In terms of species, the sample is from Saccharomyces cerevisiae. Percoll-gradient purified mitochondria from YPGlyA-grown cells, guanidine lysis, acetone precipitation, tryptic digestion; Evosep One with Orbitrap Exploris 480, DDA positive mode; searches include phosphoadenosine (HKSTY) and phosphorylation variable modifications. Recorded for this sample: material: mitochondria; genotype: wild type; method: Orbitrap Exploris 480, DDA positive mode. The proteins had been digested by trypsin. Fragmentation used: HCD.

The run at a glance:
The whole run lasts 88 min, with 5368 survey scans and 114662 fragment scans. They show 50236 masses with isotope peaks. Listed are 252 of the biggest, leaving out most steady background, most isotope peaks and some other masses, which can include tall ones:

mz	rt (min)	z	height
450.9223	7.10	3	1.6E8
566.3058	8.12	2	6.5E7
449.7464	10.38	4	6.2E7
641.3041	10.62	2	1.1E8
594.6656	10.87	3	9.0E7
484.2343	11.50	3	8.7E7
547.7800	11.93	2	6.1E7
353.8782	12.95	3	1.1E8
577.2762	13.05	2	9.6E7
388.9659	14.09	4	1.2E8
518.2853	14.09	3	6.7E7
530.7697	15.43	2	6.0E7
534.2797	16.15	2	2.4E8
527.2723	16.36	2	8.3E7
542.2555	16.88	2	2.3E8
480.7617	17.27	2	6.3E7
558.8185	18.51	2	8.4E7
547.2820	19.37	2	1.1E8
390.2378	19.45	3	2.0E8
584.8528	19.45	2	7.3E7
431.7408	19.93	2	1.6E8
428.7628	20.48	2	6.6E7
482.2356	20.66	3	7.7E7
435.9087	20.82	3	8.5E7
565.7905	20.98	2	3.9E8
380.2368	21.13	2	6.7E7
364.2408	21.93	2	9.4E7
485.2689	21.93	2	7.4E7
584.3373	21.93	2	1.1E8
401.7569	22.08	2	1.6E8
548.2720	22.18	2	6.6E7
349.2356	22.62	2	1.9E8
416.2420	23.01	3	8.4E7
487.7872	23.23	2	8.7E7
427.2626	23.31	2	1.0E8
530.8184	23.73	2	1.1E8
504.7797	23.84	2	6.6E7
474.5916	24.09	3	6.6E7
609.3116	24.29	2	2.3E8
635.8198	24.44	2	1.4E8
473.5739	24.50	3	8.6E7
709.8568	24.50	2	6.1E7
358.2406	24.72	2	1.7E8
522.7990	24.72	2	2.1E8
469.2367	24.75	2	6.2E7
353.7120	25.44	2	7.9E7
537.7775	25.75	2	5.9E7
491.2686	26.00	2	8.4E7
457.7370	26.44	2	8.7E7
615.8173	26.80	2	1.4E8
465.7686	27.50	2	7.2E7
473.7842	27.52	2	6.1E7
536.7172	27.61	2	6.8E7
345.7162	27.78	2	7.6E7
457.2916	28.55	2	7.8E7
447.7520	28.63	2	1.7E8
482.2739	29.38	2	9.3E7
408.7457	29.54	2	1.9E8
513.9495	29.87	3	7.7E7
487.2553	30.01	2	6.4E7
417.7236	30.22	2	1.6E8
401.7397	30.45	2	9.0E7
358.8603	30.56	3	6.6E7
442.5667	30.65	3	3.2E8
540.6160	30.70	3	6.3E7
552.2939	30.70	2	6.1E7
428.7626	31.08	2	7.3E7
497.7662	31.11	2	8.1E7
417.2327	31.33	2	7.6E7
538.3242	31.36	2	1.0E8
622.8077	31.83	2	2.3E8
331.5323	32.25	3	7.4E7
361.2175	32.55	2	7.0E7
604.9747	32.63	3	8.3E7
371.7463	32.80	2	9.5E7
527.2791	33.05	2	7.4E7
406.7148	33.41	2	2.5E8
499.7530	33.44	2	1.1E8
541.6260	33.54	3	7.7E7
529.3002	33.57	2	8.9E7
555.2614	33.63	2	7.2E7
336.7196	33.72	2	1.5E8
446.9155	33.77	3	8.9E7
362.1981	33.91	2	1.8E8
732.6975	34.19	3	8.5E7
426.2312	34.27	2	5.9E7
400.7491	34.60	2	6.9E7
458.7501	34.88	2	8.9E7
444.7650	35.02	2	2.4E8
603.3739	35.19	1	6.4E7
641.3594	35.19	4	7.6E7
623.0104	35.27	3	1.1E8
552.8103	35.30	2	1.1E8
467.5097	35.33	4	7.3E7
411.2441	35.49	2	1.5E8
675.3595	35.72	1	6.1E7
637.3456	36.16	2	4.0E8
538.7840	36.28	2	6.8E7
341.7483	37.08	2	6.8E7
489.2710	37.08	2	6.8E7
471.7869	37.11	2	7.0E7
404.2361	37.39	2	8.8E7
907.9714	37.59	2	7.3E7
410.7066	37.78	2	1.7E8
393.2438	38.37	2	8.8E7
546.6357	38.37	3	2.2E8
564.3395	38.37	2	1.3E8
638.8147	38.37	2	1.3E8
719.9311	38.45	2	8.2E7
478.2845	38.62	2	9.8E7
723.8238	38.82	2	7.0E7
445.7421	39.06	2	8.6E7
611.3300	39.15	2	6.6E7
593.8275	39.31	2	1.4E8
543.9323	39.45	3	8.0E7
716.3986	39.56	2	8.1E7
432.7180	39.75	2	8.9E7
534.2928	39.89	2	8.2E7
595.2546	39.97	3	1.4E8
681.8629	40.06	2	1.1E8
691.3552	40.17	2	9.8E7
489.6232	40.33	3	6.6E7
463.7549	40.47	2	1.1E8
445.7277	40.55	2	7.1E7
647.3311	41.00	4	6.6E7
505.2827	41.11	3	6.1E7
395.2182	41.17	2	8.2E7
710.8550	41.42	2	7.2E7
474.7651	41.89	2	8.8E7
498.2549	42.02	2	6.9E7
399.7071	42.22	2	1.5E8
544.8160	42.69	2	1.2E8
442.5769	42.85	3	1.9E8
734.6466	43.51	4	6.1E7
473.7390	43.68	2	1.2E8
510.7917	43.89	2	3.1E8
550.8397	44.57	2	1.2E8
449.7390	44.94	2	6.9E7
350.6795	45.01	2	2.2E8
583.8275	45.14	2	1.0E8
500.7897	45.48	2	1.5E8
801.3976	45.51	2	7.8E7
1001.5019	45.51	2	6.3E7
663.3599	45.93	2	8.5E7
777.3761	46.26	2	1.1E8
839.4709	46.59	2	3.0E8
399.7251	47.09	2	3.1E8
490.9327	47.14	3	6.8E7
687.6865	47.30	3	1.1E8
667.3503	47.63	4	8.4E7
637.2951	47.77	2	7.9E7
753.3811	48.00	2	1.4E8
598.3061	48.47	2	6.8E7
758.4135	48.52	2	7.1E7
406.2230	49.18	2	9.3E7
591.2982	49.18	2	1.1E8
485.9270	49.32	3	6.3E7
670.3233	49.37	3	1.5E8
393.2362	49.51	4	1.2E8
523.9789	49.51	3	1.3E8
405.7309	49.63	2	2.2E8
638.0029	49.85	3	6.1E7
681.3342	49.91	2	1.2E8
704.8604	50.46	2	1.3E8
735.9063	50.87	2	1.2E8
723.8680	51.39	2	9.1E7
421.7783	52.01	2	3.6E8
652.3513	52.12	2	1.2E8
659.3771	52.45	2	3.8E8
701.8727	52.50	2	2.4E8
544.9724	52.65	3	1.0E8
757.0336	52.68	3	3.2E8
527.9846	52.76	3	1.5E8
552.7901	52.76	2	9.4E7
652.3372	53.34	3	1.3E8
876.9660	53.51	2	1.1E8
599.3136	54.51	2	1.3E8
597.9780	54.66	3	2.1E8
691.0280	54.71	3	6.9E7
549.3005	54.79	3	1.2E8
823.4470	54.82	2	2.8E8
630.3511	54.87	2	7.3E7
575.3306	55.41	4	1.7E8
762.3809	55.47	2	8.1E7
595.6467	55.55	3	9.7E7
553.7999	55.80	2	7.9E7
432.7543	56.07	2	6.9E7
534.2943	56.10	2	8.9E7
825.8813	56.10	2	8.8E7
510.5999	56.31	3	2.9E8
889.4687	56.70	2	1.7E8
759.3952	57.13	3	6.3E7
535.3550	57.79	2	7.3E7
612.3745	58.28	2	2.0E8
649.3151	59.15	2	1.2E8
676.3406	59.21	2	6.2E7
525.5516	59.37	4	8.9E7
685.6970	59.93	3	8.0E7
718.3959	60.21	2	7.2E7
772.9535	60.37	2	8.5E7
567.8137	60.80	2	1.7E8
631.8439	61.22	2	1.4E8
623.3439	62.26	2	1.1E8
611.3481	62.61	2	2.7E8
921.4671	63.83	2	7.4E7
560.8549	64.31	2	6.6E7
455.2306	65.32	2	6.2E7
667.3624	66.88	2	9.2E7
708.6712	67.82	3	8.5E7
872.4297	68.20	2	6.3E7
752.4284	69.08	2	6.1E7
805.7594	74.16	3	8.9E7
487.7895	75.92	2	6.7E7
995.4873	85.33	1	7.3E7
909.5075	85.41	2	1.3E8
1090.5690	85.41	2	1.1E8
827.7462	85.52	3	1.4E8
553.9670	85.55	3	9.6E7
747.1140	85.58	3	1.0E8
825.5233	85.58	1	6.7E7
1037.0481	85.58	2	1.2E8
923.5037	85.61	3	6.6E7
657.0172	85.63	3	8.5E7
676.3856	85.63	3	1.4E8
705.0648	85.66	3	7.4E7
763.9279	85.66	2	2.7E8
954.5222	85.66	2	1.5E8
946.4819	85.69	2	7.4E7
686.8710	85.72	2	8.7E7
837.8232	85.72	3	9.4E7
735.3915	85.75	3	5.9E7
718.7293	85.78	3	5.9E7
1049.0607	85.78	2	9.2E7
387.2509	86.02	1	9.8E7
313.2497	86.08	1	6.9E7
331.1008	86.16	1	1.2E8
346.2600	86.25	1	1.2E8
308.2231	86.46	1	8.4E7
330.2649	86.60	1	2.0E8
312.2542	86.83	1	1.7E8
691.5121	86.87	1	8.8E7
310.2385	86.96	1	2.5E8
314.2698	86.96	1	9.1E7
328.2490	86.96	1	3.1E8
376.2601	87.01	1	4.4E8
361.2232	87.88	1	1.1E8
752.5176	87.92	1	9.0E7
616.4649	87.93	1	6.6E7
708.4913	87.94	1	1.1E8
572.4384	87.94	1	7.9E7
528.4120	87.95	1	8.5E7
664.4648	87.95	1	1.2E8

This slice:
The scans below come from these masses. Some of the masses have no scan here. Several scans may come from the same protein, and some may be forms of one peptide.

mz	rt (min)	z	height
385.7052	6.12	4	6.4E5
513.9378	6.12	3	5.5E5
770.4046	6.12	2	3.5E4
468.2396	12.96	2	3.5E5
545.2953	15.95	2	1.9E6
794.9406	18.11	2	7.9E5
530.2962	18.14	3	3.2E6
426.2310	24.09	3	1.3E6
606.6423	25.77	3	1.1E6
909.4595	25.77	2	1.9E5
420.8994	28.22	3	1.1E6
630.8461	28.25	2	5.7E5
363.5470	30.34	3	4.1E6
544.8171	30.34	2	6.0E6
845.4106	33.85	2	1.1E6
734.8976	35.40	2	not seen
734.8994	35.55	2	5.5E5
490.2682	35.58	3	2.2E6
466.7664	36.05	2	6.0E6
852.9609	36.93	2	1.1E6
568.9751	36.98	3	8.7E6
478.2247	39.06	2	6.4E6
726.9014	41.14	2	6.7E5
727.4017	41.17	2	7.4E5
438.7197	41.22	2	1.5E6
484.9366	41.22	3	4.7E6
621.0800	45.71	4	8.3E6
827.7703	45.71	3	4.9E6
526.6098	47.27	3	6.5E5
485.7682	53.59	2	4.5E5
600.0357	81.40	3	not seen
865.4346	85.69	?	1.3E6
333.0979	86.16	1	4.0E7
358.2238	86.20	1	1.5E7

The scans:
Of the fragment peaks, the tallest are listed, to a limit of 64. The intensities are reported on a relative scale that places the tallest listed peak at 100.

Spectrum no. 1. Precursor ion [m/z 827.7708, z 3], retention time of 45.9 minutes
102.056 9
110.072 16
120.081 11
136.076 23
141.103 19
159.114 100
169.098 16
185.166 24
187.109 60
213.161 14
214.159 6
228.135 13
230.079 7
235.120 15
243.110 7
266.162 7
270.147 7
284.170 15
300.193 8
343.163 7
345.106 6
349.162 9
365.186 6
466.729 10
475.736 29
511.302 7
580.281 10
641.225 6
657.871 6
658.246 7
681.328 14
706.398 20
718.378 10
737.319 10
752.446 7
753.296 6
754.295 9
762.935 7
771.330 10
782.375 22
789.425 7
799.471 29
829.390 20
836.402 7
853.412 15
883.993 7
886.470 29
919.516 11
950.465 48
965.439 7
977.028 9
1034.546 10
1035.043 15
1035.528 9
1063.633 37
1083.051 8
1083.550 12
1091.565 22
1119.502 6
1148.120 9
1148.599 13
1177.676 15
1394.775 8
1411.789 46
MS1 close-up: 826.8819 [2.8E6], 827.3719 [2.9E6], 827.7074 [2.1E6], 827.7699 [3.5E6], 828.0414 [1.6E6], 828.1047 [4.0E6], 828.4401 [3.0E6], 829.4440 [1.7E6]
Assigned peaks: y2 (284.170) | y4 (511.302) | y6 (752.446) | y9 (1063.633) | y10 (1177.676) | y11 2+ (657.871) | y12 (1411.789) | y12 2+ (706.398) | y13 2+ (762.935) | y15 2+ (883.993) | y16 2+ (919.516) | y17 2+ (977.028) | y18 2+ (1034.546) | y19 2+ (1091.565) | b2 (187.109) | b3 (300.193) | y2-H2O (266.162) | y12-NH3 (1394.775) | y19-NH3 2+ (1083.051) | b2-H2O (169.098) | a2 (159.114) | VI-CO internal (185.166) | VI internal (213.161) | IN internal (228.135) | ND internal (230.079) | PH internal (235.120) | NQ internal (243.110) | IND internal (343.163) | NDD internal (345.106) | PHN internal (349.162) | imm(H) (110.072) | y18 2+ 13C (1035.043) | y19-NH3 2+ 13C (1083.550)
Candidate sequences:
  SVINDDANQLPHNPLTLQNLHK	99%

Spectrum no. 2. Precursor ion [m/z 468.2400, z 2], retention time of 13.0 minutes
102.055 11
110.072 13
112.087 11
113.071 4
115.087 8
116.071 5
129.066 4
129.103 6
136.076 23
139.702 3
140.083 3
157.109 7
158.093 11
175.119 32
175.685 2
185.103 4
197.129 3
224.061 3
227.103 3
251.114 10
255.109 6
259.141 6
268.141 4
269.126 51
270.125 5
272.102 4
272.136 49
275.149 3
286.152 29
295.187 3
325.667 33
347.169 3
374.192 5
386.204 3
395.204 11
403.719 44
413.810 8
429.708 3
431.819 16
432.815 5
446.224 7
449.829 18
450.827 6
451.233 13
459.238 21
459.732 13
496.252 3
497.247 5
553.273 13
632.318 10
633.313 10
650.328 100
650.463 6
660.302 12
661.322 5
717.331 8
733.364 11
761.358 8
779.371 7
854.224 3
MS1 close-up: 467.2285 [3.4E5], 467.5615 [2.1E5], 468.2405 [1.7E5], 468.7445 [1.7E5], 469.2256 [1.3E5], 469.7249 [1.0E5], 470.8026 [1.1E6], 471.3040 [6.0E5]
Assigned peaks: y1 (175.119) | y4 (496.252) | y5 (553.273) | y6 (650.328) | y6 2+ (325.667) | y7 2+ (403.719) | b2 (286.152) | b5 (497.247) | b7 (761.358) | y1-H2O (157.109) | y1-NH3 (158.093) | y2-NH3 (259.141) | y6-H2O (632.318) | y7-NH3 2+ (395.204) | b2-H2O (268.141) | b2-NH3 (269.126) | a1 (102.055) | a7 (733.364) | parent-H2O 2+ (459.238) | imm(R-NH3) (112.087) | imm(Y) (136.076)
Candidate sequences:
  ERPGGYTR	99%

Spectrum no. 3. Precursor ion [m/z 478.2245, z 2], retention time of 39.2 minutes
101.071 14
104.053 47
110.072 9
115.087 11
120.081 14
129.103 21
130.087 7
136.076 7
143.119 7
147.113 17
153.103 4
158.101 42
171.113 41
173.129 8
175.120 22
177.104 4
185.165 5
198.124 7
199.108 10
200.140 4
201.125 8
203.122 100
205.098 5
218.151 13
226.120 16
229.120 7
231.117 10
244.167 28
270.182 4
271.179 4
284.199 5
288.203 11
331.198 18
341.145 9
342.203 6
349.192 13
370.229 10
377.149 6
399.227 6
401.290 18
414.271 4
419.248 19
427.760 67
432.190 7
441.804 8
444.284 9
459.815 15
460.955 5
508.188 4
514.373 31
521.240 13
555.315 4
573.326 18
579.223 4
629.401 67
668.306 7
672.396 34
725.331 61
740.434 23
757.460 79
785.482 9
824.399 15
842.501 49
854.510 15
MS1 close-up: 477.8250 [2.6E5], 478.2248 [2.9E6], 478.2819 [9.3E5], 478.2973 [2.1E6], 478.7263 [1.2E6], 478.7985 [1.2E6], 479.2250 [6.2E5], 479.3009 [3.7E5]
Assigned peaks: y1 (147.113) | y2 (218.151) | y3 (349.192) | y5 (521.240) | y6 (668.306) | y7 (725.331) | y8 (824.399) | b2 (231.117) | y1-H2O (129.103) | y1-NH3 (130.087) | y2-H2O (200.140) | y2-NH3 (201.125) | a2 (203.122) | GFGD internal (377.149) | imm(M) (104.053) | imm(F) (120.081)
Candidate sequences:
  MVGFGDMAK	99%

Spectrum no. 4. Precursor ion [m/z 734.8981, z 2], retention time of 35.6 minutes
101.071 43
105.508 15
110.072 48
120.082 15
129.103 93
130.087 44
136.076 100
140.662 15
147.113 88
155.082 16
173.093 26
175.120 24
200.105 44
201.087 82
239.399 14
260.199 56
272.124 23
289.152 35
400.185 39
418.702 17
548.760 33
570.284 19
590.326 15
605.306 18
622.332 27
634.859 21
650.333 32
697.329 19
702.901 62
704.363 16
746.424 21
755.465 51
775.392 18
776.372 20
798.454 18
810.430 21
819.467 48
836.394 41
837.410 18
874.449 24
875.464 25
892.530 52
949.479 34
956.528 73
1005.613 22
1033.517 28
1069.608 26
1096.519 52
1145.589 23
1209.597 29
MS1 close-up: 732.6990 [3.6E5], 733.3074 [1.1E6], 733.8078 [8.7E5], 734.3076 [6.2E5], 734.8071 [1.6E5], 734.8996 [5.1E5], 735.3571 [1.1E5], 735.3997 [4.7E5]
Assigned peaks: y1 (147.113) | y2 (260.199) | y7 (819.467) | y8 (956.528) | y9 (1069.608) | y11 2+ (634.859) | b2 (201.087) | b3 (272.124) | b4 (400.185) | b6 (650.333) | b8 (836.394) | b8 2+ (418.702) | b9 (949.479) | b10 (1096.519) | b10 2+ (548.760) | b11 (1209.597) | b11 2+ (605.306) | y1-H2O (129.103) | y1-NH3 (130.087) | y7-CH4SO (755.465) | y8-CH4SO (892.530) | y9-CH4SO (1005.613) | y10-H2O 2+ (590.326) | a2 (173.093) | a6 (622.332) | parent-CH4SO 2+ (702.901) | AQ internal (200.105) | imm(Q) (101.071) | imm(H) (110.072)
Candidate sequences:
  AEAQLHGEIM(ox)LIK	99%

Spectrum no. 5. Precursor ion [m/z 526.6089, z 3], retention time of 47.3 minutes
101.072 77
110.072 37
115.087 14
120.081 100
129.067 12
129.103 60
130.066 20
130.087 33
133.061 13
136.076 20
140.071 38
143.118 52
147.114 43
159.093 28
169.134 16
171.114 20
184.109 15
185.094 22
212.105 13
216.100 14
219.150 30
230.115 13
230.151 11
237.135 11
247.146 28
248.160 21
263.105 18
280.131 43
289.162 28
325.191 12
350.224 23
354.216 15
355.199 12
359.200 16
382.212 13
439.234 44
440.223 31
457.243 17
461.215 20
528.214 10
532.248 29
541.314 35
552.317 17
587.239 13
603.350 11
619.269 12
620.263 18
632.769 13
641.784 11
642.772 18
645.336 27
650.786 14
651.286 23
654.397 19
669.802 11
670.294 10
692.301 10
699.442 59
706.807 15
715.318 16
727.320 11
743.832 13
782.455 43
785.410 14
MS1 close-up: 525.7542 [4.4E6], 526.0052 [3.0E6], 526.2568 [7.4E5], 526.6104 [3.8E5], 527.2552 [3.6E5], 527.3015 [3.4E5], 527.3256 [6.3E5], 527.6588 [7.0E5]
Assigned peaks: y2 (289.162) | y4 (461.215) | y5 (532.248) | y6 (645.336) | b2 (216.100) | b4 (457.243) | b7 (785.410) | b4-H2O (439.234) | imm(Q) (101.072) | imm(F) (120.081)
Candidate sequences:
  SQIQSQLFLAGDNR selected as M+1	98%

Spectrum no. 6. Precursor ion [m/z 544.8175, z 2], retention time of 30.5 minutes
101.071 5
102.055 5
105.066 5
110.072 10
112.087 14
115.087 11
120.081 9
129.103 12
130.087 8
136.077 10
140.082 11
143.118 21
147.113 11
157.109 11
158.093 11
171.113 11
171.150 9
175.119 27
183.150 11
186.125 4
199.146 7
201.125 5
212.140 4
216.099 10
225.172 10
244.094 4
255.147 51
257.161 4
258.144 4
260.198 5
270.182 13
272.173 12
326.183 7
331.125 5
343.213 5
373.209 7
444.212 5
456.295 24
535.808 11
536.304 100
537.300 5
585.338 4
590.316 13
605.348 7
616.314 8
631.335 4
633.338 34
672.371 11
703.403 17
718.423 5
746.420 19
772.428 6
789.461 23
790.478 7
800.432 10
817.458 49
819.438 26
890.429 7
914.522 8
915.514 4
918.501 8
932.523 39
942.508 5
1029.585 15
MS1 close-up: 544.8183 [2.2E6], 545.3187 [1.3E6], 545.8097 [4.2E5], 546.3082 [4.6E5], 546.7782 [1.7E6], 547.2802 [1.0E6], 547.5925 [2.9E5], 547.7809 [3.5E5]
Assigned peaks: y1 (175.119) | y2 (272.173) | y3 (343.213) | y4 (456.295) | y5 (585.338) | y6 (672.371) | y7 (819.438) | y8 (932.523) | b5 (633.338) | b6 (746.420) | b7 (817.458) | y1-H2O (157.109) | y1-NH3 (158.093) | y2-NH3 (255.147) | y3-NH3 (326.183) | b5-NH3 (616.314) | b7-NH3 (800.432) | a6 (718.423) | a7 (789.461) | parent-H2O 2+ (535.808) | parent-NH3 2+ (536.304) | imm(E) (102.055) | imm(R-NH3) (112.087) | imm(F) (120.081)
Candidate sequences:
  RLFSEIAPR	99%

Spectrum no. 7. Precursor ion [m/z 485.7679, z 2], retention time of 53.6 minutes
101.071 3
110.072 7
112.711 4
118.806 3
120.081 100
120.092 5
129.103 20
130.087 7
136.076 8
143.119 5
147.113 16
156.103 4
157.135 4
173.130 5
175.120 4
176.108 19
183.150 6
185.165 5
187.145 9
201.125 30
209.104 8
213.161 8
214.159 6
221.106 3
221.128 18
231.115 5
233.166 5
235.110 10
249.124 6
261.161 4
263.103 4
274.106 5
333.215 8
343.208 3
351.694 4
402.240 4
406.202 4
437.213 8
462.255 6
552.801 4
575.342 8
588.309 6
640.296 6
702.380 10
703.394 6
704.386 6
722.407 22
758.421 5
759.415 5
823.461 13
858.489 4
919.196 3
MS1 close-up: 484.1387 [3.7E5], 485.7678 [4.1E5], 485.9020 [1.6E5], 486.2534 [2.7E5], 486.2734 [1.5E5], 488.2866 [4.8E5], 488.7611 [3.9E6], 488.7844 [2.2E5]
Assigned peaks: y1 (147.113) | y3 (333.215) | y4 (462.255) | y5 (575.342) | y6 (722.407) | y7 (823.461) | b2 (249.124) | y1-H2O (129.103) | y1-NH3 (130.087) | b2-H2O (231.115) | a2 (221.128) | FL-CO internal (233.166) | FL internal (261.161) | imm(F) (120.081)
Candidate sequences:
  FTFLESVK	99%

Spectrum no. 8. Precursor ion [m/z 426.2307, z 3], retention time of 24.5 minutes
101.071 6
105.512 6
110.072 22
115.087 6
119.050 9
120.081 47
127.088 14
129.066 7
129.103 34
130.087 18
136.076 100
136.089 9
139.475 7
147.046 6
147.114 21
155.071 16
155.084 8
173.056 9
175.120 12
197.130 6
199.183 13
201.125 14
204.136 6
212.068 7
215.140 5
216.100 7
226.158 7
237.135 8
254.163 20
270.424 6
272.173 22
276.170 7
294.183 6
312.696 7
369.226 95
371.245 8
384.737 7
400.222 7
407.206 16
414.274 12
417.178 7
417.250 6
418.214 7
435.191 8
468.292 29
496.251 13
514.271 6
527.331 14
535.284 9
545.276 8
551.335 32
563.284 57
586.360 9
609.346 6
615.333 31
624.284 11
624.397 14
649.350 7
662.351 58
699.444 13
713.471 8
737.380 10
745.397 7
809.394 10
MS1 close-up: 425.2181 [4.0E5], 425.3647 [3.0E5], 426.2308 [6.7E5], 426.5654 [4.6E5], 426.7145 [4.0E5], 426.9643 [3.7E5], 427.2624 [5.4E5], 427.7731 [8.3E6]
Assigned peaks: y2 (272.173) | y3 (369.226) | y4 (468.292) | y5 (615.333) | b2 (226.158) | b4 (400.222) | b5 (563.284) | b6 (662.351) | b7 (809.394) | y2-H2O (254.163) | y5-CH4SO (551.335) | b5-H2O (545.276) | VP internal (197.130) | PSSY internal (435.191) | imm(Y) (136.076)
Candidate sequences:
  KPSSYVM(ox)VPRP	99%

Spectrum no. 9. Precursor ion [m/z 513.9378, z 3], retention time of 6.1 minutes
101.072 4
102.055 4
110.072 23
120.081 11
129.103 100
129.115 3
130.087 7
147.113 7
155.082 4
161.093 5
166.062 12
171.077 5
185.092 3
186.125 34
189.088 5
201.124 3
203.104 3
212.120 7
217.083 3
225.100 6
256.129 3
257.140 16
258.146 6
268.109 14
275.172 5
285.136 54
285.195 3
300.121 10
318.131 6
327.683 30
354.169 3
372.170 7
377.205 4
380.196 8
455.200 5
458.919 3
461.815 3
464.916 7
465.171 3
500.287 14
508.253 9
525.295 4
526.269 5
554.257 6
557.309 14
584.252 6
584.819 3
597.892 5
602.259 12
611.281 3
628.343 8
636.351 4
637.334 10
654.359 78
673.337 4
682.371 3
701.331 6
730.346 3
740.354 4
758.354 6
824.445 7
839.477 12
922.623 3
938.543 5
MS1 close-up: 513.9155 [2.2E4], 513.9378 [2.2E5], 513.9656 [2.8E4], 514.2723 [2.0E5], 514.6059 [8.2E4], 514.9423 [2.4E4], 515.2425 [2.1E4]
Assigned peaks: y1 (147.113) | y2 (275.172) | y4 (500.287) | y5 (557.309) | y6 (654.359) | y6 2+ (327.683) | y8 (839.477) | y9 (938.543) | y11 2+ (584.819) | y12 2+ (628.343) | y13 3+ (464.916) | b2 (285.136) | b3 (372.170) | b5 (602.259) | b6 (701.331) | b7 (758.354) | y1-H2O (129.103) | y1-NH3 (130.087) | y2-NH3 (258.146) | y6-NH3 (637.334) | y10-H2O 2+ (525.295) | b4-H2O (455.200) | b5-H2O (584.252) | a2 (257.140) | a6 (673.337) | parent-NH3 3+ (508.253) | PG internal (155.082) | ST-CO internal (161.093) | ST-H2O internal (171.077) | GK internal (186.125) | ST internal (189.088) | HS internal (225.100) | VGK internal (285.195) | STE-H2O internal (300.121) | STE internal (318.131) | PGPQ internal (380.196) | imm(Q) (101.072) | imm(E) (102.055) | imm(H) (110.072) | imm(F) (120.081)
Candidate sequences:
  FHSTEVGKPGPQQK	99%

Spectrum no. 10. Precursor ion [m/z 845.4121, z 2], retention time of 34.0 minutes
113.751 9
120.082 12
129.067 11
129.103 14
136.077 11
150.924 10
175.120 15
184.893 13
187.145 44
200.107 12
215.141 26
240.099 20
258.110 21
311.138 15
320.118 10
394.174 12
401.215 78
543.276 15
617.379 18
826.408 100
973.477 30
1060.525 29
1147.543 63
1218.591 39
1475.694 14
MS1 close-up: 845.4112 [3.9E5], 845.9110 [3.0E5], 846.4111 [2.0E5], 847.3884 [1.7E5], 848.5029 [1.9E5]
Assigned peaks: y1 (175.120) | y3 (401.215) | y7 (826.408) | y8 (973.477) | y10 (1147.543) | y11 (1218.591) | y13 (1475.694) | b2 (215.141) | b5 (543.276) | b10 (1060.525) | a2 (187.145) | EQ-H2O internal (240.099) | EQ internal (258.110) | imm(F) (120.082)
Candidate sequences:
  TIEQASSFPVNDPER	99%

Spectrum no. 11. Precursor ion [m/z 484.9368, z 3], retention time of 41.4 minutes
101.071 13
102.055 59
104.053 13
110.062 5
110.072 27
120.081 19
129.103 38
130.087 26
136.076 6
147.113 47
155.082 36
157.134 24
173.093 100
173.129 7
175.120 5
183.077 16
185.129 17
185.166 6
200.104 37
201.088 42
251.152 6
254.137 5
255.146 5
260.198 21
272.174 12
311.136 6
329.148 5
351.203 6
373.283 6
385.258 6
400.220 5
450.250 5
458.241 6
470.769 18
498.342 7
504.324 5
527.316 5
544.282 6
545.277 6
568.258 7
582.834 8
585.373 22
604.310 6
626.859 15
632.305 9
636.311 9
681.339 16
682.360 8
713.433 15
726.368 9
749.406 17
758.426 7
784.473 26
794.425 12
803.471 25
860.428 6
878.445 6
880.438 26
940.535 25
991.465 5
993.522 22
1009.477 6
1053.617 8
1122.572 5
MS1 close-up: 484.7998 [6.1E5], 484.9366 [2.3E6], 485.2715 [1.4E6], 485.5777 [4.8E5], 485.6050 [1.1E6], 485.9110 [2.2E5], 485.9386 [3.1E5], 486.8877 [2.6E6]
Against scan 4, the neutral mass is about 15.99 Da lighter. Shared peaks include that scan's b2, y1 and y2. Shifted by that mass, divided by the ion's charge: scan 4's y7 to 803.471, y8 to 940.535, y9 to 1053.617, y11 2+ to 626.859.
Assigned peaks: y1 (147.113) | y2 (260.198) | y3 (373.283) | y4 (504.324) | y7 (803.471) | y8 (940.535) | y8 2+ (470.769) | y9 (1053.617) | y9 2+ (527.316) | y11 2+ (626.859) | b2 (201.088) | y1-H2O (129.103) | y1-NH3 (130.087) | y10-NH3 2+ (582.834) | b2-H2O (183.077) | a2 (173.093) | AQ internal (200.104) | LH internal (251.152) | EAQ-H2O internal (311.136) | EAQ internal (329.148) | AQLH internal (450.250) | imm(Q) (101.071) | imm(E) (102.055) | imm(M) (104.053) | imm(H) (110.072)
Candidate sequences:
  AEAQLHGEIMLIK	99%
Likely interfering peptide: RVSDSSPPFMFGK (3+, m/z 485.58): y3 (351.203) | b4 (458.241) | b6 (632.305) | y6 (726.368)

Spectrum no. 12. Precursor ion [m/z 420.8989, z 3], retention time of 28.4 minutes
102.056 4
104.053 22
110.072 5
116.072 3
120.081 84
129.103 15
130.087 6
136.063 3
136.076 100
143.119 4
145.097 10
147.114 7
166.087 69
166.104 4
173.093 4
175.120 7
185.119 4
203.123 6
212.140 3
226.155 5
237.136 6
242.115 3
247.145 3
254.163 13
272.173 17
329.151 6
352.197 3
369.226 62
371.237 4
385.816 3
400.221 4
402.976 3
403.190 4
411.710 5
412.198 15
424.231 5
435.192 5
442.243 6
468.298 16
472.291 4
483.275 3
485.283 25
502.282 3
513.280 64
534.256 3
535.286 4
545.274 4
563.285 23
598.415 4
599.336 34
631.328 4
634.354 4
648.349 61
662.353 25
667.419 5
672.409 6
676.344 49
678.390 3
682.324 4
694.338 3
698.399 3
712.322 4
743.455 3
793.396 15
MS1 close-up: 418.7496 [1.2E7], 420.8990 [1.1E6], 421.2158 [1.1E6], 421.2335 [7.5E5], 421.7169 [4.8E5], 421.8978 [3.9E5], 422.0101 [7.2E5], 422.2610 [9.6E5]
Relative to scan 8, this peptide measures about 16.00 Da lighter. Shared peaks include that scan's b2, b4, b5, b6, y2, y3 and y4. Shifted by that mass: that scan's b7 to 793.396, y5 to 599.336.
Assigned peaks: y1 (116.072) | y2 (272.173) | y3 (369.226) | y3 2+ (185.119) | y4 (468.298) | y5 (599.336) | y6 (698.399) | b2 (226.155) | b4 (400.221) | b5 (563.285) | b6 (662.353) | b7 (793.396) | y2-H2O (254.163) | y3-NH3 (352.197) | b5-H2O (545.274) | PSSY internal (435.192) | PSSYV internal (534.256) | imm(M) (104.053) | imm(Y) (136.076)
Candidate sequences:
  KPSSYVMVPRP	99%

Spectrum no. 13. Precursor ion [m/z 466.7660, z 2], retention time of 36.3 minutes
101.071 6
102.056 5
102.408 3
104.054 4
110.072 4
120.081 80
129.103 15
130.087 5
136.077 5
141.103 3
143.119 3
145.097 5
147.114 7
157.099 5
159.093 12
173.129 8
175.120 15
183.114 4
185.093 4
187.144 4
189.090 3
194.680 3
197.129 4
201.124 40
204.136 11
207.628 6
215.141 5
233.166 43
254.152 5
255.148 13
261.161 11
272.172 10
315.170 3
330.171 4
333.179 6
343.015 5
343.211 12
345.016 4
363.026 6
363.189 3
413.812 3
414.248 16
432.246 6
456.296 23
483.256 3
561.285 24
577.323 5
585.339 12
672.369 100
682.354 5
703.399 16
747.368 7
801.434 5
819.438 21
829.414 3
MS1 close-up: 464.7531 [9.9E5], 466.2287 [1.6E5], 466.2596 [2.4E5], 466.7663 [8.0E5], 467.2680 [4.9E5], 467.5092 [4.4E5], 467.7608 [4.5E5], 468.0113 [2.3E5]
Compared with scan 6, the neutral mass is about 156.10 Da lighter. Shared peaks include that scan's y1, y2, y3, y4, y5, y6 and y7.
Assigned peaks: y1 (175.120) | y2 (272.172) | y3 (343.211) | y4 (456.296) | y5 (585.339) | y6 (672.369) | y7 (819.438) | b2 (261.161) | y2-NH3 (255.148) | y7-H2O (801.434) | a2 (233.166) | imm(E) (102.056) | imm(F) (120.081)
Candidate sequences:
  LFSEIAPR	99%

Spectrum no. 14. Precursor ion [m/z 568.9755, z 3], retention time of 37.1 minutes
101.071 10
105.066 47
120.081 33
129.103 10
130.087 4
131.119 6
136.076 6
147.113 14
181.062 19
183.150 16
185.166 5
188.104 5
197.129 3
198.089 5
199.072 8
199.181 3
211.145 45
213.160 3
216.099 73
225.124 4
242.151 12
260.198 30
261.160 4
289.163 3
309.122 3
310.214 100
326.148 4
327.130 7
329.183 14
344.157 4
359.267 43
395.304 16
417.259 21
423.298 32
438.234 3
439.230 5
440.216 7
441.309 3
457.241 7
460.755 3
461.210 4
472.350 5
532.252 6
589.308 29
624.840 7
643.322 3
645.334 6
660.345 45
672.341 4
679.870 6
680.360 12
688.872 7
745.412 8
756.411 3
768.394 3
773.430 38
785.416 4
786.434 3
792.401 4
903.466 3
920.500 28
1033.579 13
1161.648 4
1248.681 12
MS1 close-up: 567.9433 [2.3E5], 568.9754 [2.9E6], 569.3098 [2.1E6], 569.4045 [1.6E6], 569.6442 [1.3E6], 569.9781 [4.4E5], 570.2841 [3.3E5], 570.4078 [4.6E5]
Assigned peaks: y1 (147.113) | y3 (417.259) | y5 (589.308) | y6 (660.345) | y7 (773.430) | y8 (920.500) | y8 2+ (460.755) | y9 (1033.579) | y10 (1161.648) | y11 (1248.681) | y11 2+ (624.840) | y12 2+ (688.872) | y13 2+ (745.412) | b2 (216.099) | b3 (329.183) | b4 (457.241) | b6 (672.341) | b7 (785.416) | y1-H2O (129.103) | y1-NH3 (130.087) | y6-NH3 (643.322) | y7-NH3 (756.411) | y8-NH3 (903.466) | y12-H2O 2+ (679.870) | y12-NH3 2+ (680.360) | b2-H2O (198.089) | b2-NH3 (199.072) | b4-H2O (439.230) | b4-NH3 (440.216) | b7-NH3 (768.394) | a2 (188.104) | QI internal (242.151) | LF internal (261.160) | QSQ-H2O internal (326.148) | QSQ internal (344.157) | imm(Q) (101.071) | imm(F) (120.081)
Candidate sequences:
  SQIQSQLFLAGDNRK	99%

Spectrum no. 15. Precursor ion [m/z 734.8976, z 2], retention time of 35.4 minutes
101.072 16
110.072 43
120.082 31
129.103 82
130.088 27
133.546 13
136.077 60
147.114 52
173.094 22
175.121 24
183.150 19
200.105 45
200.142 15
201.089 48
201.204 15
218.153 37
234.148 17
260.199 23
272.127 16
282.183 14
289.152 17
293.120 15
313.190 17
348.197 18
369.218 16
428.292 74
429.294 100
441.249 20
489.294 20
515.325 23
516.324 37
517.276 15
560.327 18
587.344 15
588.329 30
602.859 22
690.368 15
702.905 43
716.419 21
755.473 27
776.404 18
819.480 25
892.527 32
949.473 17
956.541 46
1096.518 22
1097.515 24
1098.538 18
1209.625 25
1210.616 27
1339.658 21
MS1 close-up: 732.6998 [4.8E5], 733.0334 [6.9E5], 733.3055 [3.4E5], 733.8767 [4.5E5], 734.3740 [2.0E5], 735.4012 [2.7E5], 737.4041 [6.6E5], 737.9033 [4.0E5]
Same precursor as scan 4 and at about the same time. The peaks in common include that scan's b2, b3, b9, b10, y1, y2, y7 and y8.
Assigned peaks: y1 (147.114) | y2 (260.199) | y7 (819.480) | y8 (956.541) | b2 (201.089) | b3 (272.127) | b9 (949.473) | b10 (1096.518) | y1-H2O (129.103) | y1-NH3 (130.088) | y7-CH4SO (755.473) | y8-CH4SO (892.527) | a2 (173.094) | parent-CH4SO 2+ (702.905) | AQL internal (313.190) | imm(Q) (101.072) | imm(H) (110.072) | b10 13C (1097.515)
Candidate sequences:
  AEAQLHGEIM(ox)LIK	99%

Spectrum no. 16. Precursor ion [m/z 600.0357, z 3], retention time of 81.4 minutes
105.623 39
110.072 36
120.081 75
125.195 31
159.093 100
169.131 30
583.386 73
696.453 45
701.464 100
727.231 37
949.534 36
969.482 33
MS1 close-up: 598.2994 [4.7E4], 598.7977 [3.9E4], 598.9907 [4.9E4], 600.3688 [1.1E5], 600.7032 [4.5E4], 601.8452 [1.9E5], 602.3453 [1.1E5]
Assigned peaks: y7 (701.464) | b5 (583.386) | b6 (696.453) | imm(W) (159.093)
Candidate sequences:
  KELVILGTGWGAISLLK	60%
  something else	40%

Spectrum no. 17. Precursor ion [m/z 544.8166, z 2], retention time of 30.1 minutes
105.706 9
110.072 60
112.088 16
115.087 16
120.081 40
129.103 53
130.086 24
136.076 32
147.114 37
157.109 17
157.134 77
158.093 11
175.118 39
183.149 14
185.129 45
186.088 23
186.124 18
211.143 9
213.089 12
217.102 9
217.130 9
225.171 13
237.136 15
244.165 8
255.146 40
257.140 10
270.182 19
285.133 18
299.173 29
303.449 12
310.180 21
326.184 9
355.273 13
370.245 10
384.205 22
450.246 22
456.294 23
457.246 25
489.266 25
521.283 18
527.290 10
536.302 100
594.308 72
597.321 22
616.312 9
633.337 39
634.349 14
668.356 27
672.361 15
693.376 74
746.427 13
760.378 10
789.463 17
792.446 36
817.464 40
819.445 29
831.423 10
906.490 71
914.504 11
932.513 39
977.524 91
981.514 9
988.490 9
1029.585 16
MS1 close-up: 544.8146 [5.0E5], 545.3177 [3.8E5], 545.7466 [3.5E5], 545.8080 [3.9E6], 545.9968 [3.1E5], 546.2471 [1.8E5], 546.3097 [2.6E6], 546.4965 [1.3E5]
Same precursor as scan 6 and at about the same time. Recurring here: that scan's b5, b6, b7, y1, y4, y6, y7 and y8.
Assigned peaks: y1 (175.118) | y4 (456.294) | y6 (672.361) | y7 (819.445) | y8 (932.513) | b5 (633.337) | b6 (746.427) | b7 (817.464) | b8 (914.504) | y1-H2O (157.109) | y1-NH3 (158.093) | y2-NH3 (255.146) | y3-NH3 (326.184) | b5-NH3 (616.312) | a7 (789.463) | parent-NH3 2+ (536.302) | imm(R-NH3) (112.088) | imm(F) (120.081)
Candidate sequences:
  RLFSEIAPR	99%

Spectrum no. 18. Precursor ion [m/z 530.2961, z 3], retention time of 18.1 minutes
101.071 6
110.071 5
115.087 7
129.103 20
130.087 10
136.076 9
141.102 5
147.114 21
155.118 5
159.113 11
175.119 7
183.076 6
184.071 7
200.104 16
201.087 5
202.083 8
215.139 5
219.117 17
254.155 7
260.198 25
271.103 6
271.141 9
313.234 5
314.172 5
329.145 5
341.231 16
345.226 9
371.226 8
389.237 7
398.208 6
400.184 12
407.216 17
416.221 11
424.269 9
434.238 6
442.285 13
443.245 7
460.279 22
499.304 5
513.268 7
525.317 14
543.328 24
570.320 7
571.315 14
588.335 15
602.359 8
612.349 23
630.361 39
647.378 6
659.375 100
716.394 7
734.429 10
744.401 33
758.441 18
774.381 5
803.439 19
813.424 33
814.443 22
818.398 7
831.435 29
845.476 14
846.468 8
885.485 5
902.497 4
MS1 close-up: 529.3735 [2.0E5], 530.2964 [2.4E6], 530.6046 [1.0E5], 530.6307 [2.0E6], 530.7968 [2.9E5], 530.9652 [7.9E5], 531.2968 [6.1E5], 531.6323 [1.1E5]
Assigned peaks: y1 (147.114) | y2 (260.198) | y3 (389.237) | y4 (460.279) | y5 (588.335) | y6 (659.375) | y7 (758.441) | y8 (845.476) | b3 (341.231) | b5 (543.328) | b6 (630.361) | b7 (744.401) | b8 (831.435) | b8 2+ (416.221) | y1-H2O (129.103) | y1-NH3 (130.087) | y3-H2O (371.226) | y5-NH3 (571.315) | b4-H2O (424.269) | b5-H2O (525.317) | b6-H2O (612.349) | b8-H2O (813.424) | b8-H2O 2+ (407.216) | a3 (313.234) | a8 (803.439) | AE-H2O internal (183.076) | SN-H2O internal (184.071) | AQ internal (200.104) | AE internal (201.087) | SN internal (202.083) | IT internal (215.139) | AQA internal (271.141) | AEL internal (314.172) | QAE internal (329.145) | AQAE internal (400.184) | imm(Q) (101.071)
Candidate sequences:
  RAITTSNSVAQAELK	99%

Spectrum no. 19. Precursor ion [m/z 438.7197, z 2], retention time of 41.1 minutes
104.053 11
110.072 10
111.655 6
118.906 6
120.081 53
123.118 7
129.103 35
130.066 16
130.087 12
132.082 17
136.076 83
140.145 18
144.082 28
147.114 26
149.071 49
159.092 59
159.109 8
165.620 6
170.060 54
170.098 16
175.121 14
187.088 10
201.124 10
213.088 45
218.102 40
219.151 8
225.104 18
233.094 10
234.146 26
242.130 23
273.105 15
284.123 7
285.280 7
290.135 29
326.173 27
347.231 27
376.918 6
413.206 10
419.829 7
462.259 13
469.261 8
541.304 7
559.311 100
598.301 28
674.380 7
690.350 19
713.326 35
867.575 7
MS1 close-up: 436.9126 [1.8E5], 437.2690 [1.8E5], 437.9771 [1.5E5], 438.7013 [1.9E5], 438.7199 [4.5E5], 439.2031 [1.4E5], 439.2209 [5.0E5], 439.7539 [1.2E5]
Assigned peaks: y1 (147.114) | y2 (234.146) | y3 (347.231) | y4 (462.259) | y5 (559.311) | y6 (690.350) | y1-H2O (129.103) | y1-NH3 (130.087) | y5-H2O (541.304) | a2 (290.135) | PDL internal (326.173) | PDLS internal (413.206) | imm(M) (104.053) | imm(W) (159.092)
Candidate sequences:
  WMPDLSK	99%

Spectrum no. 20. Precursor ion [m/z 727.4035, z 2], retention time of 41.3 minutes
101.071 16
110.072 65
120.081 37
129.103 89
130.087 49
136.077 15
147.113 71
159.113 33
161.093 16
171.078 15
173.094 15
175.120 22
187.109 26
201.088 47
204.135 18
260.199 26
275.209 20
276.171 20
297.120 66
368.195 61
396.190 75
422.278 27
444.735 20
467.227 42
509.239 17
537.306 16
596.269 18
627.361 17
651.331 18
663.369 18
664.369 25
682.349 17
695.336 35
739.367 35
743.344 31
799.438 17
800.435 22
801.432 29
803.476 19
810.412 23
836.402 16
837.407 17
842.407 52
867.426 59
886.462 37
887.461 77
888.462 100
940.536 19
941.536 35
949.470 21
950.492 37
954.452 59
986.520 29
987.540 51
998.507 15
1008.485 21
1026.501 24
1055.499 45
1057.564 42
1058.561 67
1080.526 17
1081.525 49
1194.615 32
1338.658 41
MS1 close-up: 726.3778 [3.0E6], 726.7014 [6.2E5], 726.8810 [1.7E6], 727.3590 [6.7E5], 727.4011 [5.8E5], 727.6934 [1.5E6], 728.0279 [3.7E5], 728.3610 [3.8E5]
Assigned peaks: y1 (147.113) | y2 (260.199) | y7 (803.476) | y8 (940.536) | b2 (201.088) | b8 (836.402) | b9 (949.470) | b10 (1080.526) | y1-H2O (129.103) | y1-NH3 (130.087) | a2 (173.094) | imm(Q) (101.071) | imm(H) (110.072) | b8 13C (837.407) | y8 13C (941.536) | b10 13C (1081.525)
Candidate sequences:
  AEAQLHGEIMLIK selected as M+1	99%

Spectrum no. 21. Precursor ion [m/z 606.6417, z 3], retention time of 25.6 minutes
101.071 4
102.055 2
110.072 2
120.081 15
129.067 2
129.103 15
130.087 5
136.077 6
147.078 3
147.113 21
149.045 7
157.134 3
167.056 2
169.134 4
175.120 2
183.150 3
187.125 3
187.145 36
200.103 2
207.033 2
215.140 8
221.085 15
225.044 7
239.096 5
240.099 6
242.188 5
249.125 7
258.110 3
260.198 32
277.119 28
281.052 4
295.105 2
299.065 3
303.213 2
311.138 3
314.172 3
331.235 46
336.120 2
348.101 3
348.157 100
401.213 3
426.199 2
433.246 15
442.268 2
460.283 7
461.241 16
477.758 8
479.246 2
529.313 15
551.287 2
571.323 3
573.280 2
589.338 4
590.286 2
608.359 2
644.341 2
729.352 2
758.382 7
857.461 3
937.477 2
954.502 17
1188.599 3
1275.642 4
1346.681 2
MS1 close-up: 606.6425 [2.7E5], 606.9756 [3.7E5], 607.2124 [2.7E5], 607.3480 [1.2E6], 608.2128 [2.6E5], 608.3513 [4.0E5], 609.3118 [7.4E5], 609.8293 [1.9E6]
Relative to scan 10, the neutral mass is about 128.09 Da heavier. Recurring here: scan 10's b2. Moved by the same mass: scan 10's y1 to 303.213 (y2 here), y3 to 529.313 (y4 here), y7 to 954.502 (y8 here), y10 to 1275.642 (y11 here), y11 to 1346.681 (y12 here).
Assigned peaks: y1 (147.113) | y2 (303.213) | y4 (529.313) | y5 (644.341) | y6 (758.382) | y7 (857.461) | y8 (954.502) | y8 2+ (477.758) | y9 2+ (551.287) | y10 (1188.599) | y11 (1275.642) | y12 (1346.681) | b2 (215.140) | y1-H2O (129.103) | y1-NH3 (130.087) | y8-NH3 (937.477) | y13-NH3 2+ (729.352) | a2 (187.145) | PVND internal (426.199) | imm(Q) (101.071) | imm(E) (102.055) | imm(F) (120.081)
Candidate sequences:
  TIEQASSFPVNDPERK	99%

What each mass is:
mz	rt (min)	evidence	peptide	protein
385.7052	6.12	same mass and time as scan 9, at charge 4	FHSTEVGKPGPQQK	NDE2
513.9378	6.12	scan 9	FHSTEVGKPGPQQK	NDE2
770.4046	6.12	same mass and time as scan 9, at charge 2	FHSTEVGKPGPQQK	NDE2
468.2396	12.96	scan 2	ERPGGYTR	MRPL8
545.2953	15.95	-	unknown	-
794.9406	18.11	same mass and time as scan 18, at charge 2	RAITTSNSVAQAELK	MRPL8
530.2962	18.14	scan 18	RAITTSNSVAQAELK	MRPL8
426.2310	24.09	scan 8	KPSSYVM(ox)VPRP	MRPL8
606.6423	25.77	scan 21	TIEQASSFPVNDPERK	NDE2
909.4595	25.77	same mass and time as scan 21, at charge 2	TIEQASSFPVNDPERK	NDE2
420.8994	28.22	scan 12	KPSSYVMVPRP	MRPL8
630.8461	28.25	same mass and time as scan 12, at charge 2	KPSSYVMVPRP	MRPL8
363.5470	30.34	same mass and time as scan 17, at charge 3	RLFSEIAPR	MRPL8
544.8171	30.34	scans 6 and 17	RLFSEIAPR	MRPL8
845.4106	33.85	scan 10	TIEQASSFPVNDPER	NDE2
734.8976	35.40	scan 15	AEAQLHGEIM(ox)LIK	MRPL8
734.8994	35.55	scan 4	AEAQLHGEIM(ox)LIK	MRPL8
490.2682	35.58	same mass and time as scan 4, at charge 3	AEAQLHGEIM(ox)LIK	MRPL8
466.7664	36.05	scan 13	LFSEIAPR	MRPL8
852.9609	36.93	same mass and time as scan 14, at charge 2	SQIQSQLFLAGDNRK	MRPL8
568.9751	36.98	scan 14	SQIQSQLFLAGDNRK	MRPL8
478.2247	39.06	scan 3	MVGFGDMAK	YHM2
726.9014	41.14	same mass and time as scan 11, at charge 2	AEAQLHGEIMLIK	MRPL8
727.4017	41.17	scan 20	AEAQLHGEIMLIK selected as M+1	MRPL8
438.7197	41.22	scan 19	WMPDLSK	NDE2
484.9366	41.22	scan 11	AEAQLHGEIMLIK	MRPL8
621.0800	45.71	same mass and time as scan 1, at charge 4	SVINDDANQLPHNPLTLQNLHK	MRPL8
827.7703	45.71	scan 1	SVINDDANQLPHNPLTLQNLHK	MRPL8
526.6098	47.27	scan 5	SQIQSQLFLAGDNR selected as M+1	MRPL8
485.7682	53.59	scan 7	FTFLESVK	YHM2
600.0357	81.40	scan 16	KELVILGTGWGAISLLK (uncertain)	NDE2, if the peptide is right
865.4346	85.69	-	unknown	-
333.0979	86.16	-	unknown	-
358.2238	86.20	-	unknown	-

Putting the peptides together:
- Scans 1, 2, 4, 5, 6, 8, 11, 12, 13, 14, 15, 17, 18 and 20: 9 peptides of Large ribosomal subunit protein bL17m (MRPL8, P22353). These scans cover residues 56-85, 89-97, 100-107, 151-172, 178-190 and 228-238 of its 238 residues.
- Scans 3 and 7: 2 peptides of Citrate/oxoglutarate carrier protein (YHM2, Q04013). These scans cover residues 54-61 and 291-299 of its 314 residues.
- Scans 9, 10, 19 and 21: 4 peptides of External NADH-ubiquinone oxidoreductase 2, mitochondrial (NDE2, Q07500). These scans cover residues 27-40, 242-257 and 289-295 of its 545 residues. Scan 16 may belong here too.